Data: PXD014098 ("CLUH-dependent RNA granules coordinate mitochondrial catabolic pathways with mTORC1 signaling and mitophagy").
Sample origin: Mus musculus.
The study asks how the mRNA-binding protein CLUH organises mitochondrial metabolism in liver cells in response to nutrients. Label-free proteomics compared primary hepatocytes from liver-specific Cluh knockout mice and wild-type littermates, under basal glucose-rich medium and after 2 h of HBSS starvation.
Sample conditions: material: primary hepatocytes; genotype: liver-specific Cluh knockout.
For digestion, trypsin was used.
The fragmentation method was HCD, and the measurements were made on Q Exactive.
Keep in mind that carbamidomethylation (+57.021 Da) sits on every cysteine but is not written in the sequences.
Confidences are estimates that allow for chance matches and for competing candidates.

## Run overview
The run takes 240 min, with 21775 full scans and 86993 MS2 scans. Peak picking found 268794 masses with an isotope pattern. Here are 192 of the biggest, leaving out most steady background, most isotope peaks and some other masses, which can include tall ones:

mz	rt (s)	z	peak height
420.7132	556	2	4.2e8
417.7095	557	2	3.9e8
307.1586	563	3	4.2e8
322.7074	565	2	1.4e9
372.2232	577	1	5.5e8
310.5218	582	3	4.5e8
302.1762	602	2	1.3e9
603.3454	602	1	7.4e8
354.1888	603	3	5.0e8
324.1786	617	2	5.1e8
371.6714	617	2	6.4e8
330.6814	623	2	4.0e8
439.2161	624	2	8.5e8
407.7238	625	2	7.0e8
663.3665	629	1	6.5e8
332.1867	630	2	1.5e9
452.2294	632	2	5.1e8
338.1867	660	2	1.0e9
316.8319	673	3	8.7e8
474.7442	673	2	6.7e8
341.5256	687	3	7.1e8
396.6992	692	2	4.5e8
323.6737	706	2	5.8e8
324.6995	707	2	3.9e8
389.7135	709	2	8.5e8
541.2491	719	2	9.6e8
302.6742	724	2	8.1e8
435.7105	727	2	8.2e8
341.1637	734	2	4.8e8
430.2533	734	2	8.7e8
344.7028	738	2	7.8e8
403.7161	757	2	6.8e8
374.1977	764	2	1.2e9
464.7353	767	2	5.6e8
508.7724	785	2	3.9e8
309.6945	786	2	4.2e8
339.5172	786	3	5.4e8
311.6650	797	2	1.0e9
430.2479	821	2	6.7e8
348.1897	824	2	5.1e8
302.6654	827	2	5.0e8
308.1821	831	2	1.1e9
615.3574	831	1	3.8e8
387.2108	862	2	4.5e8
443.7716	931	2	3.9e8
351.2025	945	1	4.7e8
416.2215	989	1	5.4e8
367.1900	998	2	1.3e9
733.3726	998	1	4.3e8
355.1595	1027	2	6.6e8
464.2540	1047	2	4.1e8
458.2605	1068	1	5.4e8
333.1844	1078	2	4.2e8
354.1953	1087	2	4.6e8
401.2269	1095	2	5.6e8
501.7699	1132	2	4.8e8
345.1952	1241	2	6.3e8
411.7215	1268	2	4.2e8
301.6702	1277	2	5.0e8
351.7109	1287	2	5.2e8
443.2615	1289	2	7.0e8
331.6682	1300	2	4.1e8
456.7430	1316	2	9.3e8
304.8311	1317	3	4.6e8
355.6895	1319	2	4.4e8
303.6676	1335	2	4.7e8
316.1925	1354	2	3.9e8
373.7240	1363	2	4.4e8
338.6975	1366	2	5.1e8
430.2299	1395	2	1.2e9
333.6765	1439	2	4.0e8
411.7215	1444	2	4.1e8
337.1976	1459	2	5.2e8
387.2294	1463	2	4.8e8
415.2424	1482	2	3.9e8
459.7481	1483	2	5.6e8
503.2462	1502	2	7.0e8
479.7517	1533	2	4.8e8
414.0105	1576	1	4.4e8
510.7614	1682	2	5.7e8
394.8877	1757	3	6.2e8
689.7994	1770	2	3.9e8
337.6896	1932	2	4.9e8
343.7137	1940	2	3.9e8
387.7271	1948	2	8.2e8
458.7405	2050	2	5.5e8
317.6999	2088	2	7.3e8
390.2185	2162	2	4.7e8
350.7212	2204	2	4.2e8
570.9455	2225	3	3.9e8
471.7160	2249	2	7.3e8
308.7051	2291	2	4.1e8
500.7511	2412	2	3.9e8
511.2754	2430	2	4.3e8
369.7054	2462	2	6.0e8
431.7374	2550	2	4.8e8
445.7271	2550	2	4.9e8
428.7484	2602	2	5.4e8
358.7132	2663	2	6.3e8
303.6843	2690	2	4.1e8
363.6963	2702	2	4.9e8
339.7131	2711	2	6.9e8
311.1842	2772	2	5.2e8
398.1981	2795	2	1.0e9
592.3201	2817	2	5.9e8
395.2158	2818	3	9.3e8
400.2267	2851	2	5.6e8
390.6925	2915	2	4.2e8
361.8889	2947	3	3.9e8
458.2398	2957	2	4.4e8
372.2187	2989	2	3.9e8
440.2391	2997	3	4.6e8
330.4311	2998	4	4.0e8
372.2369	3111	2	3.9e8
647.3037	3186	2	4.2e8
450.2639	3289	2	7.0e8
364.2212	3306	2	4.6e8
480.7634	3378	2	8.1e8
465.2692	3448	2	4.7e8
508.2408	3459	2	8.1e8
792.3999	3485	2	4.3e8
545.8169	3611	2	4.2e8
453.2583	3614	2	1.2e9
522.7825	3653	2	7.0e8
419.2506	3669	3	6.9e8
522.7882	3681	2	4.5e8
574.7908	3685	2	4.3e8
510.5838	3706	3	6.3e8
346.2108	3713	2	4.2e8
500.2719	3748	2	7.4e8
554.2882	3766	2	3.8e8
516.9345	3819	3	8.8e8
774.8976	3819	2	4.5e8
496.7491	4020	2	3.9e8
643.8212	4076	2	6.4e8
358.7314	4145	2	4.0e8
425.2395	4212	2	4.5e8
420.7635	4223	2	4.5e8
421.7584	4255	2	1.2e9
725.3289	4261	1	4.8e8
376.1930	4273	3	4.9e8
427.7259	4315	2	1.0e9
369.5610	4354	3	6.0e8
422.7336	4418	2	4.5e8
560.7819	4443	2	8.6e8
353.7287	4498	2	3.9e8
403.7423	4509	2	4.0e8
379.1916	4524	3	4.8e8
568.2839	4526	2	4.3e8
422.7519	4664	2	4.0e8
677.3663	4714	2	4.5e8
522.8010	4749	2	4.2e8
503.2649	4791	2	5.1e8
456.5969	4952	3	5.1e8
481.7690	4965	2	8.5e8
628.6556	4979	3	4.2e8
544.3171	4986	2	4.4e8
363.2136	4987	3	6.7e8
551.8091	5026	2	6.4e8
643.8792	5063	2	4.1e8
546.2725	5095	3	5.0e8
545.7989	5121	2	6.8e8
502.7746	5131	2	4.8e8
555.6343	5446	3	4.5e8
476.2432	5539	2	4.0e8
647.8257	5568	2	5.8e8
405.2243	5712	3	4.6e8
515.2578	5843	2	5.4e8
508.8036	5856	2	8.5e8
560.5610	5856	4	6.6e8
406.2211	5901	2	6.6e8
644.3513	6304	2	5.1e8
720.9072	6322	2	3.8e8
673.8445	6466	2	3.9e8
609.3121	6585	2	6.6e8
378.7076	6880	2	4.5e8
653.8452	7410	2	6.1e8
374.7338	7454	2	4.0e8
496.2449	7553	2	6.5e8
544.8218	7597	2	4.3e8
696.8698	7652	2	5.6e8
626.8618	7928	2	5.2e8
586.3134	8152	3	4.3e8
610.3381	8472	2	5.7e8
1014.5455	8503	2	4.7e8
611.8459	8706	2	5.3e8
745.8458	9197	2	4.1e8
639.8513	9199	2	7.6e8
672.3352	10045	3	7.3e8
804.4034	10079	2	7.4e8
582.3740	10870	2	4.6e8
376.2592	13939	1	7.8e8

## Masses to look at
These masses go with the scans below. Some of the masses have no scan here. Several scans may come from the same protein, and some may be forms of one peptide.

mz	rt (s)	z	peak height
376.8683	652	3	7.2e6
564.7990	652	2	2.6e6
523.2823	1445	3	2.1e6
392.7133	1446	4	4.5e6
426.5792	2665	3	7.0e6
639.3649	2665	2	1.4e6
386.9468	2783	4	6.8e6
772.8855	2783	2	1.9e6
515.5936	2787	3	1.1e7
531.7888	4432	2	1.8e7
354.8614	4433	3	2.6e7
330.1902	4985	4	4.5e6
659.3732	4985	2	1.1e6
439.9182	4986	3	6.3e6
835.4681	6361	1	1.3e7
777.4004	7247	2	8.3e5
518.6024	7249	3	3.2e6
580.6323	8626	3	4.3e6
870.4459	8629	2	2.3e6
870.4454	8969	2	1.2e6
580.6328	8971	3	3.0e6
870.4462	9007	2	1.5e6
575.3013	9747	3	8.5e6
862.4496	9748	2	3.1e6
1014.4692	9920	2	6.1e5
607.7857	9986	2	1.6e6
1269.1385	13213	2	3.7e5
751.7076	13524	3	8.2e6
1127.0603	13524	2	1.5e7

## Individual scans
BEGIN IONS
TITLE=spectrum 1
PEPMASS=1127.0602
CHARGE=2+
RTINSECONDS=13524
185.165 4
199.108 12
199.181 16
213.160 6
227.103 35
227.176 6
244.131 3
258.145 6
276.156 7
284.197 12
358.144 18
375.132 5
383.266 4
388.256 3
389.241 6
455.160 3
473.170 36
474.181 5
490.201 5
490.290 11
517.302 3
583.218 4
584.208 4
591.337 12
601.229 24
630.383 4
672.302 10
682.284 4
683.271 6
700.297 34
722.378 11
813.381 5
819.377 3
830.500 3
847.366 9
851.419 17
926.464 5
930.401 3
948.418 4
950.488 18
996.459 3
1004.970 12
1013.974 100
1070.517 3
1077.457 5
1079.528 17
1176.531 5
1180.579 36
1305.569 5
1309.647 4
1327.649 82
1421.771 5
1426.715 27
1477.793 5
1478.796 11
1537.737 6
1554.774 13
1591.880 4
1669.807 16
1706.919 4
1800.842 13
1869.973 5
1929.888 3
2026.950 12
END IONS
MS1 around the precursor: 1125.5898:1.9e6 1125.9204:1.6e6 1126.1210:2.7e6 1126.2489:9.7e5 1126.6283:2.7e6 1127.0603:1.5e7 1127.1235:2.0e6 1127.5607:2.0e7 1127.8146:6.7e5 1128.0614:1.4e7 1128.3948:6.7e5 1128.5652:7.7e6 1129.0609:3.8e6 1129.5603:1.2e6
Identified fragments: 276.156 is y2 +EK | 389.241 is y3 +L | 490.290 is y4 +T | 591.337 is y5 +T | 722.378 is y6 +M | 851.419 is y7 +E | 950.488 is y8 +V | 1079.528 is y9 +E | 1180.579 is y10 +T | 1327.649 is y11 +F | 1426.715 is y12 +V | 1554.774 is y13 +Q | 1669.807 is y14 +D | 1800.842 is y15 +M | 1929.888 is y16 +E | 2026.950 is y17 +P | 1013.974 is y17++ | 1070.517 is y18++ +I | 227.176 is b2 +LI | 926.464 is b8 | 258.145 is y2-H2O | 1309.647 is y11-H2O | 1537.737 is y13-NH3 | 1004.970 is y17-H2O++ | 199.181 is a2 | 199.108 is internal PE-CO | 227.103 is internal PE | 358.144 is internal PEM | 375.132 is internal MDQ | 473.170 is internal PEMD | 601.229 is internal PEMDQ | 700.297 is internal PEMDQV
Proposed sequence: LIPEMDQVFTEVEMTTLEK [0.99]
Another precursor seems to contribute: VIAVYDLGGGTFDISILEIQK, charge 2, m/z 1126.12; its peaks: 213.160 is b2 | 284.197 is b3 | 383.266 is b4 | 388.256 is y3 | 517.302 is y4 | 630.383 is y5 | 830.500 is y7 | 1477.793 is y14

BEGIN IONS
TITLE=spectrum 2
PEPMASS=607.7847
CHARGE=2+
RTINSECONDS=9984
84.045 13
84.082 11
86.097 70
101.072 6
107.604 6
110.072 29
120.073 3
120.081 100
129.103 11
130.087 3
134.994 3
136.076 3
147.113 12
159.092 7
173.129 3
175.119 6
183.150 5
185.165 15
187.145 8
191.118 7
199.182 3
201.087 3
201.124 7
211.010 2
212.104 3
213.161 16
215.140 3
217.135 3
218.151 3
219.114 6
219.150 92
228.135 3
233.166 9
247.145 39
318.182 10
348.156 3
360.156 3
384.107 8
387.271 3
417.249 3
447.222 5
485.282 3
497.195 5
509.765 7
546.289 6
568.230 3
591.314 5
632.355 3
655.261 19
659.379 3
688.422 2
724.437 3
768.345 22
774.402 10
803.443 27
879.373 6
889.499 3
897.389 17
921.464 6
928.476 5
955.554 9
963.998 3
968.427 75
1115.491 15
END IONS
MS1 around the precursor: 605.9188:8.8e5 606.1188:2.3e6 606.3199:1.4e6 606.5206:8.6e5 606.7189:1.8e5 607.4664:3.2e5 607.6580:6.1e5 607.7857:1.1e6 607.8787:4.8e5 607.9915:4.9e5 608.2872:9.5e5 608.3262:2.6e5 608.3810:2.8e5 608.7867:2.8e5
Identified fragments: none
Proposed sequence: no confident match

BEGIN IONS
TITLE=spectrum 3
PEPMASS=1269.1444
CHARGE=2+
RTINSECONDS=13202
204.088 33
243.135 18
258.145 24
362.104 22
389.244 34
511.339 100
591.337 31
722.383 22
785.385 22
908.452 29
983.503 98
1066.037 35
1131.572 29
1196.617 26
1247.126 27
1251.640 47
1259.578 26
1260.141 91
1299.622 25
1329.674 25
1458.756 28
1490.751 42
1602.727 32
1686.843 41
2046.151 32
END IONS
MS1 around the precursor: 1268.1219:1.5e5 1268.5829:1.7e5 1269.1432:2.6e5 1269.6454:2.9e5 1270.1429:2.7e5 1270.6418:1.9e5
Against scan 1, this peptide measures about 284.17 Da heavier. Recurring here: scan 1's y3, y5 and y6. Shifted by that mass: that scan's b2 to 511.339 (b5 here).
Identified fragments: 389.244 is y3 +LEK | 591.337 is y5 +TT | 722.383 is y6 +M | 511.339 is b5 | 983.503 is b9 | 1458.756 is b13 | 1686.843 is b15 +EV | 908.452 is b16++ +E | 1131.572 is b20++ | 258.145 is y2-H2O | 1196.617 is y20-NH3++ | 785.385 is b14-H2O++ | 1066.037 is b19-H2O++ | 1260.141 is parent-H2O++ | 243.135 is internal LE
Proposed sequence: GARLIPEMDQVFTEVEMTTLEK [0.90]

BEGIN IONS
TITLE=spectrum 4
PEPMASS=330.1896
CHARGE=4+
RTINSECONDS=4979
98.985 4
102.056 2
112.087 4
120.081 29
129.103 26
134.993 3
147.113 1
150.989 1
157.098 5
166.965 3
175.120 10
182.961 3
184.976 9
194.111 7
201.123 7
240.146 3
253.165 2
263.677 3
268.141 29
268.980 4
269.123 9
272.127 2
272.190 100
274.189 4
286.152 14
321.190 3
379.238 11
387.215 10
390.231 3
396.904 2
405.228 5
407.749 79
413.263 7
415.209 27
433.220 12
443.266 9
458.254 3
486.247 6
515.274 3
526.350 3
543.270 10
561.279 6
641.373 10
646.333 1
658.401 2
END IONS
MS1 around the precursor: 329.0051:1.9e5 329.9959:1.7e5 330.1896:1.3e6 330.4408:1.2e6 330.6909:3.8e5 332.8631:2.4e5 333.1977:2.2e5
Identified fragments: 175.120 is y1 +R | 274.189 is y2 +V | 272.190 is y4++ +IR | 658.401 is y5 +D | 379.238 is y6++ +V | 407.749 is y7++ +G | 443.266 is y8++ +A | 396.904 is y10+++ +RF | 286.152 is b2 +ER | 433.220 is b3 +F | 561.279 is b5 +AG | 413.263 is y3-NH3 | 526.350 is y4-NH3 | 263.677 is y4-NH3++ | 641.373 is y5-NH3 | 321.190 is y5-NH3++ | 268.141 is b2-H2O | 269.123 is b2-NH3 | 415.209 is b3-H2O | 486.247 is b4-H2O | 543.270 is b5-H2O | 102.056 is a1 | 405.228 is a3 | 129.103 is internal GV-CO | 157.098 is internal GV | 272.127 is internal GVD | 112.087 is R-NH3 immonium | 120.081 is F immonium
Proposed sequence: ERFAGVDIRVR [0.99]

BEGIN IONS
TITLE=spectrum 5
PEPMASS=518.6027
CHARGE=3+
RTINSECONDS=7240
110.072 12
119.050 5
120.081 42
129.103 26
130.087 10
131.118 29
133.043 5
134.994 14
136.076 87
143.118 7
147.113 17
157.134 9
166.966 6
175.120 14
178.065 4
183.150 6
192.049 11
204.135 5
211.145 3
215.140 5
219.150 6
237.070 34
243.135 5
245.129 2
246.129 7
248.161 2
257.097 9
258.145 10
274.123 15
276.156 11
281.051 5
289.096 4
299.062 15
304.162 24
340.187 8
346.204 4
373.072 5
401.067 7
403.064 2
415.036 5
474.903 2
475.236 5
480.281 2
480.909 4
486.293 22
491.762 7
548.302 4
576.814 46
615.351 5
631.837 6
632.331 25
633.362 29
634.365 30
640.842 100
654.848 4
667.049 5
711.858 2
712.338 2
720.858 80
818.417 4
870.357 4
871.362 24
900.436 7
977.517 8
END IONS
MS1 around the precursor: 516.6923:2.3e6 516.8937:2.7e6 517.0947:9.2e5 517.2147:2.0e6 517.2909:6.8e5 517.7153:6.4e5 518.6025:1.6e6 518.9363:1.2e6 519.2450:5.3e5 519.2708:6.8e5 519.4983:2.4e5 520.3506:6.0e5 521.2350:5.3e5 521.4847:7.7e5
Identified fragments: 175.120 is y1 +R | 304.162 is y2 +E | 491.762 is y7++ | 548.302 is y8++ +L | 576.814 is y9++ +G | 640.842 is y10++ +Q | 720.858 is y11++ +C | 480.909 is y11+++ | 274.123 is b2 +LC | 818.417 is y6-NH3 | 631.837 is y10-H2O++ | 632.331 is y10-NH3++ | 711.858 is y11-H2O++ | 246.129 is a2 | 289.096 is internal CQ | 120.081 is F immonium | 133.043 is C(cam) immonium
Proposed sequence: LCQGLFFRVEER [0.99]

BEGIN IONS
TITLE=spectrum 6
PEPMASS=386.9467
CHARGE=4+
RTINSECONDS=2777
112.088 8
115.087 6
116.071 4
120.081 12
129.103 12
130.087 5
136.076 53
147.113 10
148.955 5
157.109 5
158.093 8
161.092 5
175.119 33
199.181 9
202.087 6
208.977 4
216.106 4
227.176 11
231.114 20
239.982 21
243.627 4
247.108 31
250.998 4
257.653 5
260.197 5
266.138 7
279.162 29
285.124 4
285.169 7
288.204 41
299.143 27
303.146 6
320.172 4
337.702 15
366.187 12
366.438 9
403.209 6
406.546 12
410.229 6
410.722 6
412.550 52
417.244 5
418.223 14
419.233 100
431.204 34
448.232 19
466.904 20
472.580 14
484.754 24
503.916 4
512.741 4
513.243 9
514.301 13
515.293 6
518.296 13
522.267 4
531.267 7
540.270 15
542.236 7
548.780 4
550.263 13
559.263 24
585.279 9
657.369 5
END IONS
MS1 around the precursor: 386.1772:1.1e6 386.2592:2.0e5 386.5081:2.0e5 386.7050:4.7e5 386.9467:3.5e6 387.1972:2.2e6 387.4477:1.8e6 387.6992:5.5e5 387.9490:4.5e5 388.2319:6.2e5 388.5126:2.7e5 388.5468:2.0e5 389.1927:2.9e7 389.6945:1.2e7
Identified fragments: 175.119 is y1 +R | 288.204 is y2 +I | 417.244 is y3 +E | 518.296 is y4 +T | 337.702 is y5++ +R | 419.233 is y6++ +Y | 484.754 is y7++ +M | 548.780 is y8++ +Q | 366.187 is y8+++ | 418.223 is y9+++ +R | 472.580 is y10+++ +Y | 157.109 is y1-H2O | 158.093 is y1-NH3 | 657.369 is y5-NH3 | 410.229 is y6-H2O++ | 410.722 is y6-NH3++ | 540.270 is y8-NH3++ | 431.204 is b3-H2O | 216.106 is b3-H2O++ | 559.263 is b4-H2O | 285.169 is internal RQ | 320.172 is internal YR | 448.232 is internal YRQ | 550.263 is internal YRTE | 112.088 is R-NH3 immonium | 136.076 is Y immonium
Proposed sequence: EYRQMYRTEIR [0.99]

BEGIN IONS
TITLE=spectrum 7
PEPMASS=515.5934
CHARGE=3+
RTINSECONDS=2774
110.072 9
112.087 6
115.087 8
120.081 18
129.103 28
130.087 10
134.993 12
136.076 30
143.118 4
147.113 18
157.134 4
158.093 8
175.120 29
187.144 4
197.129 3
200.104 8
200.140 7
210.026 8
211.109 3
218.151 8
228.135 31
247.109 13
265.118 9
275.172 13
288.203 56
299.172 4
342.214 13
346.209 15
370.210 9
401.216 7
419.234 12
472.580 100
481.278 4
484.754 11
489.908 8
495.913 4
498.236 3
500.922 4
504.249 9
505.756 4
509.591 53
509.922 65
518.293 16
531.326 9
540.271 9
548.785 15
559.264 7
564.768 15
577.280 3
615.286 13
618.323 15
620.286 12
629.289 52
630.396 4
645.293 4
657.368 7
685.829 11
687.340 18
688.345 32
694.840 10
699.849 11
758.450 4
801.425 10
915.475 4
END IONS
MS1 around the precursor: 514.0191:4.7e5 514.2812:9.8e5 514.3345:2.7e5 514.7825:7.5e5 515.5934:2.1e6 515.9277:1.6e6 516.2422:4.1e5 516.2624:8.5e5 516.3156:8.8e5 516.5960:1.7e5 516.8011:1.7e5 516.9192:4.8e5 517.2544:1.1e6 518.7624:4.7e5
Same neutral mass as scan 6, at another charge and at about the same time. Recurring here: scan 6's y1, y2, y4, y6++, y7++, y8++ and y10+++.
Identified fragments: 175.120 is y1 +R | 288.203 is y2 +I | 518.293 is y4 +TE | 419.234 is y6++ +YR | 484.754 is y7++ +M | 548.785 is y8++ +Q | 472.580 is y10+++ +YR | 577.280 is b4 | 564.768 is b8++ | 629.289 is b9++ +E | 685.829 is b10++ +I | 158.093 is y1-NH3 | 657.368 is y5-NH3 | 540.271 is y8-NH3++ | 618.323 is y9-NH3++ | 699.849 is y10-NH3++ | 559.264 is b4-H2O | 620.286 is b9-H2O++ | 265.118 is a2 | 509.591 is parent-H2O+++ | 509.922 is parent-NH3+++ | 112.087 is R-NH3 immonium | 136.076 is Y immonium
Proposed sequence: EYRQMYRTEIR [0.99]

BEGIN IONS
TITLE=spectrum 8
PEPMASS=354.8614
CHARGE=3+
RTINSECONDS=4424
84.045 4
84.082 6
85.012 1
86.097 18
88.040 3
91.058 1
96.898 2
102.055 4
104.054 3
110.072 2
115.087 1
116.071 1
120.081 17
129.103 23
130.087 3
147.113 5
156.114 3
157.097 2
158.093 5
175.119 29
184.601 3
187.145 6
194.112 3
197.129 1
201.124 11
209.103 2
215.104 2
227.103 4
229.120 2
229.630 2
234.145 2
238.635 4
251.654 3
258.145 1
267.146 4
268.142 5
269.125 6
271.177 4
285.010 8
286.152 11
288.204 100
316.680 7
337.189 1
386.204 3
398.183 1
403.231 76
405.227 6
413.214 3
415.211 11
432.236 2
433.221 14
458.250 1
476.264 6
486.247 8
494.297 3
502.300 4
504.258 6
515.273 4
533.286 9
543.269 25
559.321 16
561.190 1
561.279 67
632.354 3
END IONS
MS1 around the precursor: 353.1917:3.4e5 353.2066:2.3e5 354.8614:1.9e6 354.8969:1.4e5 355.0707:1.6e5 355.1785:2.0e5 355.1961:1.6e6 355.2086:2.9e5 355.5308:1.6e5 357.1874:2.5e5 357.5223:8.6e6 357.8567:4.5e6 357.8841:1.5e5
Against scan 4, the neutral mass is about 255.17 Da lighter. The peaks in common include that scan's b2, b3, b5 and y1. Shifted by that mass, divided by the ion's charge: scan 4's y5 to 403.231 (y3 here), y6++ to 251.654 (y4++ here).
Identified fragments: 175.119 is y1 +R | 288.204 is y2 +I | 403.231 is y3 +D | 502.300 is y4 +V | 251.654 is y4++ | 559.321 is y5 +G | 286.152 is b2 +ER | 433.221 is b3 +F | 504.258 is b4 +A | 561.279 is b5 +G | 158.093 is y1-NH3 | 271.177 is y2-NH3 | 386.204 is y3-NH3 | 268.142 is b2-H2O | 269.125 is b2-NH3 | 415.211 is b3-H2O | 486.247 is b4-H2O | 543.269 is b5-H2O | 102.055 is a1 | 405.227 is a3 | 476.264 is a4 | 533.286 is a5 | 129.103 is internal GV-CO | 157.097 is internal GV | 201.124 is internal DI-CO | 215.104 is internal VD | 229.120 is internal DI | 432.236 is internal RFAG | 84.045 is E-H2O immonium | 86.097 is L/I immonium | 88.040 is D immonium | 120.081 is F immonium
Proposed sequence: ERFAGVDIR [0.99]

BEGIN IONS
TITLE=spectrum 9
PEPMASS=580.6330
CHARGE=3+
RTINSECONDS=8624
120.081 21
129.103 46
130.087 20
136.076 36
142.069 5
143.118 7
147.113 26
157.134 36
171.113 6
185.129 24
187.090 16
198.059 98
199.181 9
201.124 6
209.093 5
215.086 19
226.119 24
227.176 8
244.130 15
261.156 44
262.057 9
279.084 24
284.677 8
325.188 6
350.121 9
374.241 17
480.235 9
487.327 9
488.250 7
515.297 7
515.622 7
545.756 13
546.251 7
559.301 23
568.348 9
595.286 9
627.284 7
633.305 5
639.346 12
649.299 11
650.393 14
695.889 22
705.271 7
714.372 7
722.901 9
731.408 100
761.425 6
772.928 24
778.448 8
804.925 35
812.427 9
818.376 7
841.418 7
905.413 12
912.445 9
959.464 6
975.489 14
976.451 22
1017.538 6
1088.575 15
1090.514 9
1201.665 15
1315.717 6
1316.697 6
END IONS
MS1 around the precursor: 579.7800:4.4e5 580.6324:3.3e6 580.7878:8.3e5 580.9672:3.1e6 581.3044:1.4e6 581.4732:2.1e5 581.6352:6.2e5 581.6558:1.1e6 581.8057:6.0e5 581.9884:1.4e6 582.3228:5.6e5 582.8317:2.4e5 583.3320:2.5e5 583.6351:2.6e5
Identified fragments: 147.113 is y1 +K | 261.156 is y2 +N | 374.241 is y3 +L | 487.327 is y4 +L | 650.393 is y5 +Y | 778.448 is y6 +Q | 639.346 is y10++ | 695.889 is y11++ +L | 731.408 is y12++ +A | 804.925 is y13++ +M[Oxidation] | 279.084 is b2 +MM[Oxidation] | 350.121 is b3 +A | 1090.514 is b9 | 545.756 is b9++ | 627.284 is b10++ +Y | 129.103 is y1-H2O | 130.087 is y1-NH3 | 244.130 is y2-NH3 | 761.425 is y6-NH3 | 722.901 is y12-NH3++ | 772.928 is y13-CH4SO++ | 215.086 is b2-CH4SO | 559.301 is parent-CH4SO+++ | 157.134 is internal AL-CO | 185.129 is internal AL | 199.181 is internal LL-CO | 227.176 is internal LL | 136.076 is Y immonium
Proposed sequence: MM[Oxidation]ALDREVQYLLNK [0.95]

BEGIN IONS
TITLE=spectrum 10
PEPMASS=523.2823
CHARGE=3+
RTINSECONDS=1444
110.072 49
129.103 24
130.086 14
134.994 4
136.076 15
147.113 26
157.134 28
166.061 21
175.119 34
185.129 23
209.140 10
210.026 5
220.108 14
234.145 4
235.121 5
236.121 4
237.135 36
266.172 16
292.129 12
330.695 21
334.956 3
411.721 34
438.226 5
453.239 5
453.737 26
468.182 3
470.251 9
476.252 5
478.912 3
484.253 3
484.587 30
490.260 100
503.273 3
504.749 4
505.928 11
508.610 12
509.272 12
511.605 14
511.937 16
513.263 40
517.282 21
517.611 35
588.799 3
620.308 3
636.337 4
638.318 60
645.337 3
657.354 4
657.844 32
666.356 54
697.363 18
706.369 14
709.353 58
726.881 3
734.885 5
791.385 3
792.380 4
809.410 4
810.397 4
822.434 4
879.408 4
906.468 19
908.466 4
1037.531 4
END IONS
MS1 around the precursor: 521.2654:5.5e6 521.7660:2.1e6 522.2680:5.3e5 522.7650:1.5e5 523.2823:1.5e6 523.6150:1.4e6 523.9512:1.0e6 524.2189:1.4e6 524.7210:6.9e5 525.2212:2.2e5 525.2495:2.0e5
Identified fragments: 175.119 is y1 +R | 266.172 is y4++ +TVR | 330.695 is y5++ +E | 666.356 is y11++ | 734.885 is y12++ +H | 490.260 is y12+++ | 237.135 is b2 +VH | 908.466 is b8 | 697.363 is b12++ | 657.354 is y11-H2O++ | 657.844 is y11-NH3++ | 209.140 is a2 | 517.282 is parent-H2O+++ | 517.611 is parent-NH3+++ | 110.072 is H immonium
Proposed sequence: VHGERTVEETVRR [0.90]

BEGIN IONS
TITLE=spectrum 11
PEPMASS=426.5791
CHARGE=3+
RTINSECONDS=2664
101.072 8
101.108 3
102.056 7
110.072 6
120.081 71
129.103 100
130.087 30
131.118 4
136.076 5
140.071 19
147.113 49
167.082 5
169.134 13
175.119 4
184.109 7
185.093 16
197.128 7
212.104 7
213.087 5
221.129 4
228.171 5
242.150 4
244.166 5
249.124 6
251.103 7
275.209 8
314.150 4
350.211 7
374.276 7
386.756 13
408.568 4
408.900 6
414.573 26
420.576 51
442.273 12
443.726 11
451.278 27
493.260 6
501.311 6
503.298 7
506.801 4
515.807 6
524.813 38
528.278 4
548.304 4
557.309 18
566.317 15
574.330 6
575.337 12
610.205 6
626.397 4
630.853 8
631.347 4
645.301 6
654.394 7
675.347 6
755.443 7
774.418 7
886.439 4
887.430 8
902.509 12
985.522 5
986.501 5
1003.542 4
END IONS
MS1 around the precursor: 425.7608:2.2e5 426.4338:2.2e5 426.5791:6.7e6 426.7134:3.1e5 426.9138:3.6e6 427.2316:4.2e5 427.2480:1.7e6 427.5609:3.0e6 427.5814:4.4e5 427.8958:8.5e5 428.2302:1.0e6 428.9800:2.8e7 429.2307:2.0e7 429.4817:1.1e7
Identified fragments: 147.113 is y1 +K | 275.209 is y2 +K | 374.276 is y3 +V | 386.756 is y6++ +RLE | 451.278 is y7++ +E | 524.813 is y8++ +F | 350.211 is y8+++ | 575.337 is y9++ +T | 566.317 is b9++ | 129.103 is y1-H2O | 130.087 is y1-NH3 | 442.273 is y7-H2O++ | 515.807 is y8-H2O++ | 212.104 is b2-H2O | 213.087 is b2-NH3 | 645.301 is b5-NH3 | 886.439 is b7-H2O | 887.430 is b7-NH3 | 443.726 is b7-H2O++ | 985.522 is b8-H2O | 986.501 is b8-NH3 | 493.260 is b8-H2O++ | 557.309 is b9-H2O++ | 101.072 is a1 | 420.576 is parent-H2O+++ | 221.129 is internal TF-CO | 228.171 is internal VK | 249.124 is internal TF | 528.278 is internal ERLE | 101.108 is K immonium | 102.056 is E immonium | 120.081 is F immonium
Proposed sequence: QTFERLEVKK [0.99]

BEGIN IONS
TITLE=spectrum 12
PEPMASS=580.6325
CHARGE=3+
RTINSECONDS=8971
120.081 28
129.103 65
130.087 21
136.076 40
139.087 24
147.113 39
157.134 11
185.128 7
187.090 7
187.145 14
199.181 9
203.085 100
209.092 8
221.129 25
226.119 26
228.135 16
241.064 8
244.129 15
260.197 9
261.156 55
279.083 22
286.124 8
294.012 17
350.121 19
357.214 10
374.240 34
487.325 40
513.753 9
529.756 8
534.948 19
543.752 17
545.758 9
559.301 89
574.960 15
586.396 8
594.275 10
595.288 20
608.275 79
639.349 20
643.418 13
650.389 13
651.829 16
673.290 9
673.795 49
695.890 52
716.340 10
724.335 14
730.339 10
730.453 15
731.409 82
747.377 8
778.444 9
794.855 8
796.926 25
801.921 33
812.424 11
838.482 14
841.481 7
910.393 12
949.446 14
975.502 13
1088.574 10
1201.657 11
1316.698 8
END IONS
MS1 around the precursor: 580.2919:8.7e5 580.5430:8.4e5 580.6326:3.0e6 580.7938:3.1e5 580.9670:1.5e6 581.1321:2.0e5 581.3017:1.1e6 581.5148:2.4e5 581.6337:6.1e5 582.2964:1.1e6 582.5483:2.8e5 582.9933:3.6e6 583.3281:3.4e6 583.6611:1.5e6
Same precursor as scan 9, but 6 min later. A modification may sit on another residue here, which would move the fragments between the two sites. Shared peaks include that scan's y2, y3, y4, y5, y6, y10++, y11++ and y12++.
Identified fragments: 147.113 is y1 +K | 261.156 is y2 +N | 374.240 is y3 +L | 487.325 is y4 +L | 650.389 is y5 +Y | 778.444 is y6 +Q | 639.349 is y10++ | 695.890 is y11++ +L | 731.409 is y12++ +A | 796.926 is y13++ +M | 279.083 is b2 +M[Oxidation]M | 350.121 is b3 +A | 545.758 is b9++ | 129.103 is y1-H2O | 130.087 is y1-NH3 | 244.129 is y2-NH3 | 357.214 is y3-NH3 | 286.124 is b3-CH4SO | 559.301 is parent-CH4SO+++ | 574.960 is parent-NH3+++ | 136.076 is Y immonium
Proposed sequence: M[Oxidation]MALDREVQYLLNK [0.90] / MM[Oxidation]ALDREVQYLLNK [0.10]
Another precursor seems to contribute: TREGNDLYHEMIESGVINLK, charge 4, m/z 580.29; its peaks: 260.197 is y2 | 586.396 is y5 | 643.418 is y6 | 673.290 is b6 | 730.453 is y7 | 949.446 is b8

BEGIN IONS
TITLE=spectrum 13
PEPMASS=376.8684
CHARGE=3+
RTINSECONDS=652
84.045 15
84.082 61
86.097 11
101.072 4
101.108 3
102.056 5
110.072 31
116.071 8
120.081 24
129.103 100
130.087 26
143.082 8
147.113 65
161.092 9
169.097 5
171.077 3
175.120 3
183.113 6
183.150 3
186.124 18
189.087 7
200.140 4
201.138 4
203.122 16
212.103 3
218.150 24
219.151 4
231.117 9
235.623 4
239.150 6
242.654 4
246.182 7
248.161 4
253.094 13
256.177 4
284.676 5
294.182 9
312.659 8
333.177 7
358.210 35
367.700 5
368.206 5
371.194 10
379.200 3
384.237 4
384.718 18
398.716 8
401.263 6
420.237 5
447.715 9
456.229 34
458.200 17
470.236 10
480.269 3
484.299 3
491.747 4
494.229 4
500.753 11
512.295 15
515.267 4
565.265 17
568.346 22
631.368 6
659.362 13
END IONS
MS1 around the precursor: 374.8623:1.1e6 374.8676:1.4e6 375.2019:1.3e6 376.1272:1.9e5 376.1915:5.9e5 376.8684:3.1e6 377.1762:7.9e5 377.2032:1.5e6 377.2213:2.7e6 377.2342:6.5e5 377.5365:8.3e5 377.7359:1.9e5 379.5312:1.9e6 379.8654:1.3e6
Identified fragments: 147.113 is y1 +K | 218.150 is y2 +A | 333.177 is y3 +D | 470.236 is y4 +H | 235.623 is y4++ | 515.267 is y8++ | 256.177 is b2 +VR | 384.237 is b3 +Q | 512.295 is b4 +Q | 659.362 is b5 +F | 398.716 is b6++ +H | 456.229 is b7++ +D | 491.747 is b8++ +A | 129.103 is y1-H2O | 130.087 is y1-NH3 | 200.140 is y2-H2O | 239.150 is b2-NH3 | 447.715 is b7-NH3++ | 484.299 is a4 | 631.368 is a5 | 371.194 is parent-NH3+++ | 84.045 is Q-NH3 immonium | 84.082 is K-NH3 immonium | 101.072 is Q immonium | 101.108 is K immonium | 110.072 is H immonium | 120.081 is F immonium
Proposed sequence: VRQQFHDAK [0.99]

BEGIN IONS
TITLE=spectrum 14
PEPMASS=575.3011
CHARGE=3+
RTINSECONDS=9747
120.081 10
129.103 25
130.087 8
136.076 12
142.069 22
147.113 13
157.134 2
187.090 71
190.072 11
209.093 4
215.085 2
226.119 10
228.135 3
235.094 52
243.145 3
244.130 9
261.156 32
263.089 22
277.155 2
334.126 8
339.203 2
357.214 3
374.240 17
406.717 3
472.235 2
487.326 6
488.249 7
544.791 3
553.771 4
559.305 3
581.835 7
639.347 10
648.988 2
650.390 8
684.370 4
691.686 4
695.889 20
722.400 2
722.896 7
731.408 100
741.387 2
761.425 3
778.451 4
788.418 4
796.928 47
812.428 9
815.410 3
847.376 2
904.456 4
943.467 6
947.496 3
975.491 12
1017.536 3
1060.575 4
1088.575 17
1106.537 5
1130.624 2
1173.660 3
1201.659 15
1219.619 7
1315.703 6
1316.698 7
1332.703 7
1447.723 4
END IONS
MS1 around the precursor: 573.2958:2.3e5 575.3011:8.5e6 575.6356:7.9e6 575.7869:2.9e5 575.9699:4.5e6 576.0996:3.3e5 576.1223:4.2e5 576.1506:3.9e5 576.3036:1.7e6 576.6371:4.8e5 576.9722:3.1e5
Against scan 12, this peptide measures about 15.99 Da lighter. Recurring here: scan 12's y3, y4, y5, y6, y10++, y11++, y12++ and y13++. Shifted by that mass: that scan's b2 to 263.089, b3 to 334.126.
Identified fragments: 147.113 is y1 +K | 261.156 is y2 +N | 374.240 is y3 +L | 487.326 is y4 +L | 650.390 is y5 +Y | 778.451 is y6 +Q | 581.835 is y9++ +REV | 639.347 is y10++ +D | 695.889 is y11++ +L | 731.408 is y12++ +A | 796.928 is y13++ +M | 263.089 is b2 +MM | 334.126 is b3 +A | 847.376 is b7 | 129.103 is y1-H2O | 130.087 is y1-NH3 | 243.145 is y2-H2O | 244.130 is y2-NH3 | 357.214 is y3-NH3 | 761.425 is y6-NH3 | 722.400 is y12-H2O++ | 722.896 is y12-NH3++ | 788.418 is y13-NH3++ | 235.094 is a2 | 228.135 is internal VQ | 277.155 is internal YL | 136.076 is Y immonium
Proposed sequence: MMALDREVQYLLNK [0.99]

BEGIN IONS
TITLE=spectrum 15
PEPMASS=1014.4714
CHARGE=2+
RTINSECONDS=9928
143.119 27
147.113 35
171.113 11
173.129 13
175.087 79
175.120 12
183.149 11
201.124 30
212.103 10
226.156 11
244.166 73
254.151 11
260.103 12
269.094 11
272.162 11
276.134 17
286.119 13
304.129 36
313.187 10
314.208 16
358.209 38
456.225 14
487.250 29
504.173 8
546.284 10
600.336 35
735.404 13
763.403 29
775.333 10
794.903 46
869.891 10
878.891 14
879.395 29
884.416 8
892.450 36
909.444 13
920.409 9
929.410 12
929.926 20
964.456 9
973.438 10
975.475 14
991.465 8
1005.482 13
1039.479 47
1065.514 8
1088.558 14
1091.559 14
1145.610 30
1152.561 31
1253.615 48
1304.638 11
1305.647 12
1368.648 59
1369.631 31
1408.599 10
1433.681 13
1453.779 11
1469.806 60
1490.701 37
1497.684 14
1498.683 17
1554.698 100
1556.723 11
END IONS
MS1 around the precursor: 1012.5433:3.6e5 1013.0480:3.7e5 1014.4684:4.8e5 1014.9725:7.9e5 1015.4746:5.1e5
Identified fragments: none
Proposed sequence: unidentified

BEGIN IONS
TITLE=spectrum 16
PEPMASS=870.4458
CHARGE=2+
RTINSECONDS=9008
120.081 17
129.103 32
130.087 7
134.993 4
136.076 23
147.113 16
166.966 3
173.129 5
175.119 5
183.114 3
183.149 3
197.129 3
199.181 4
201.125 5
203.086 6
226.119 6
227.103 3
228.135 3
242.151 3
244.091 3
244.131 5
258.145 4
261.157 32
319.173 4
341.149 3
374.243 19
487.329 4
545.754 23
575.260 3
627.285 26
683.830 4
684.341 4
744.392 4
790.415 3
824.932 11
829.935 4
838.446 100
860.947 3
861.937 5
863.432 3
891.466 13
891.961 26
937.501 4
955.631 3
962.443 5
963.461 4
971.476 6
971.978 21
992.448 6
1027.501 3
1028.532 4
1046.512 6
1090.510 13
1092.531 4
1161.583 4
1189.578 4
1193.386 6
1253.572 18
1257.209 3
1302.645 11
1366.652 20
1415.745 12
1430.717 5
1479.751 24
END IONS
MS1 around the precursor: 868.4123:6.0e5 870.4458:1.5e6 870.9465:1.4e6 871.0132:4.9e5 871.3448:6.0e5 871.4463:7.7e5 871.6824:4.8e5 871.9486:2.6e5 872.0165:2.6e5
Identified fragments: 147.113 is y1 +K | 261.157 is y2 +N | 374.243 is y3 +L | 487.329 is y4 +L | 962.443 is b8 | 1090.510 is b9 +Q | 545.754 is b9++ | 1253.572 is b10 +Y | 627.285 is b10++ | 1366.652 is b11 +L | 683.830 is b11++ | 1479.751 is b12 +L | 129.103 is y1-H2O | 130.087 is y1-NH3 | 244.131 is y2-NH3 | 1189.578 is b10-CH4SO | 1415.745 is b12-CH4SO | 838.446 is parent-CH4SO++ | 861.937 is parent-NH3++ | 136.076 is Y immonium
Proposed sequence: M[Oxidation]MALDREVQYLLNK [0.50] / MM[Oxidation]ALDREVQYLLNK [0.40]

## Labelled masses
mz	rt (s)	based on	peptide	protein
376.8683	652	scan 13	VRQQFHDAK	Tars1
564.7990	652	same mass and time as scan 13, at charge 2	VRQQFHDAK	Tars1
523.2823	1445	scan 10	VHGERTVEETVRR	Tars1
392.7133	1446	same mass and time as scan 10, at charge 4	VHGERTVEETVRR	Tars1
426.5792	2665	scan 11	QTFERLEVKK	Tars1
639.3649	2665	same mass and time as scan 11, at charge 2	QTFERLEVKK	Tars1
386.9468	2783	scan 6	EYRQMYRTEIR	Rpl7
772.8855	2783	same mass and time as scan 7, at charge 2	EYRQMYRTEIR	Rpl7
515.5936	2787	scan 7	EYRQMYRTEIR	Rpl7
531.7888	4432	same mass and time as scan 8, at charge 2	ERFAGVDIR	Rps16
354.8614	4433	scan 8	ERFAGVDIR	Rps16
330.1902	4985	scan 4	ERFAGVDIRVR	Rps16
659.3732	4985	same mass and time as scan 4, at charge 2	ERFAGVDIRVR	Rps16
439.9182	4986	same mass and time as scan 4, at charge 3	ERFAGVDIRVR	Rps16
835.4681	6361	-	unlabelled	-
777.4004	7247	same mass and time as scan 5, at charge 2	LCQGLFFRVEER	Hyou1
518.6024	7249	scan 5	LCQGLFFRVEER	Hyou1
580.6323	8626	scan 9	MM[Oxidation]ALDREVQYLLNK	Hyou1
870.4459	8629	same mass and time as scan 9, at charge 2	MM[Oxidation]ALDREVQYLLNK	Hyou1
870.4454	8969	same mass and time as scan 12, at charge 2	M[Oxidation]MALDREVQYLLNK (site uncertain)	Hyou1
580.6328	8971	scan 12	M[Oxidation]MALDREVQYLLNK (site uncertain)	Hyou1
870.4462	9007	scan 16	M[Oxidation]MALDREVQYLLNK (site uncertain)	Hyou1
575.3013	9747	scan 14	MMALDREVQYLLNK	Hyou1
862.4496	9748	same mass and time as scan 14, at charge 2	MMALDREVQYLLNK	Hyou1
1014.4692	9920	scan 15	unlabelled	-
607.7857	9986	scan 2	unlabelled	-
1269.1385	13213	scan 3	GARLIPEMDQVFTEVEMTTLEK	Hyou1
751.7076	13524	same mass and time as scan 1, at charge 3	LIPEMDQVFTEVEMTTLEK	Hyou1
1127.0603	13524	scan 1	LIPEMDQVFTEVEMTTLEK	Hyou1

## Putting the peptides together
- Scans 1, 3, 5, 9, 12, 14 and 16: 4 peptides of Hypoxia up-regulated protein 1 (Hyou1, Q9JKR6). These scans cover residues 804-815, 838-859 and 895-908 of its 999 residues.
- Scans 4 and 8: 2 peptides of Small ribosomal subunit protein uS9 (Rps16, P14131). These scans cover residues 61-71 of its 146 residues.
- Scans 10, 11 and 13: 3 peptides of Threonine--tRNA ligase 1, cytoplasmic (Tars1, Q9D0R2). These scans cover residues 213-222, 636-644 and 694-706 of its 722 residues.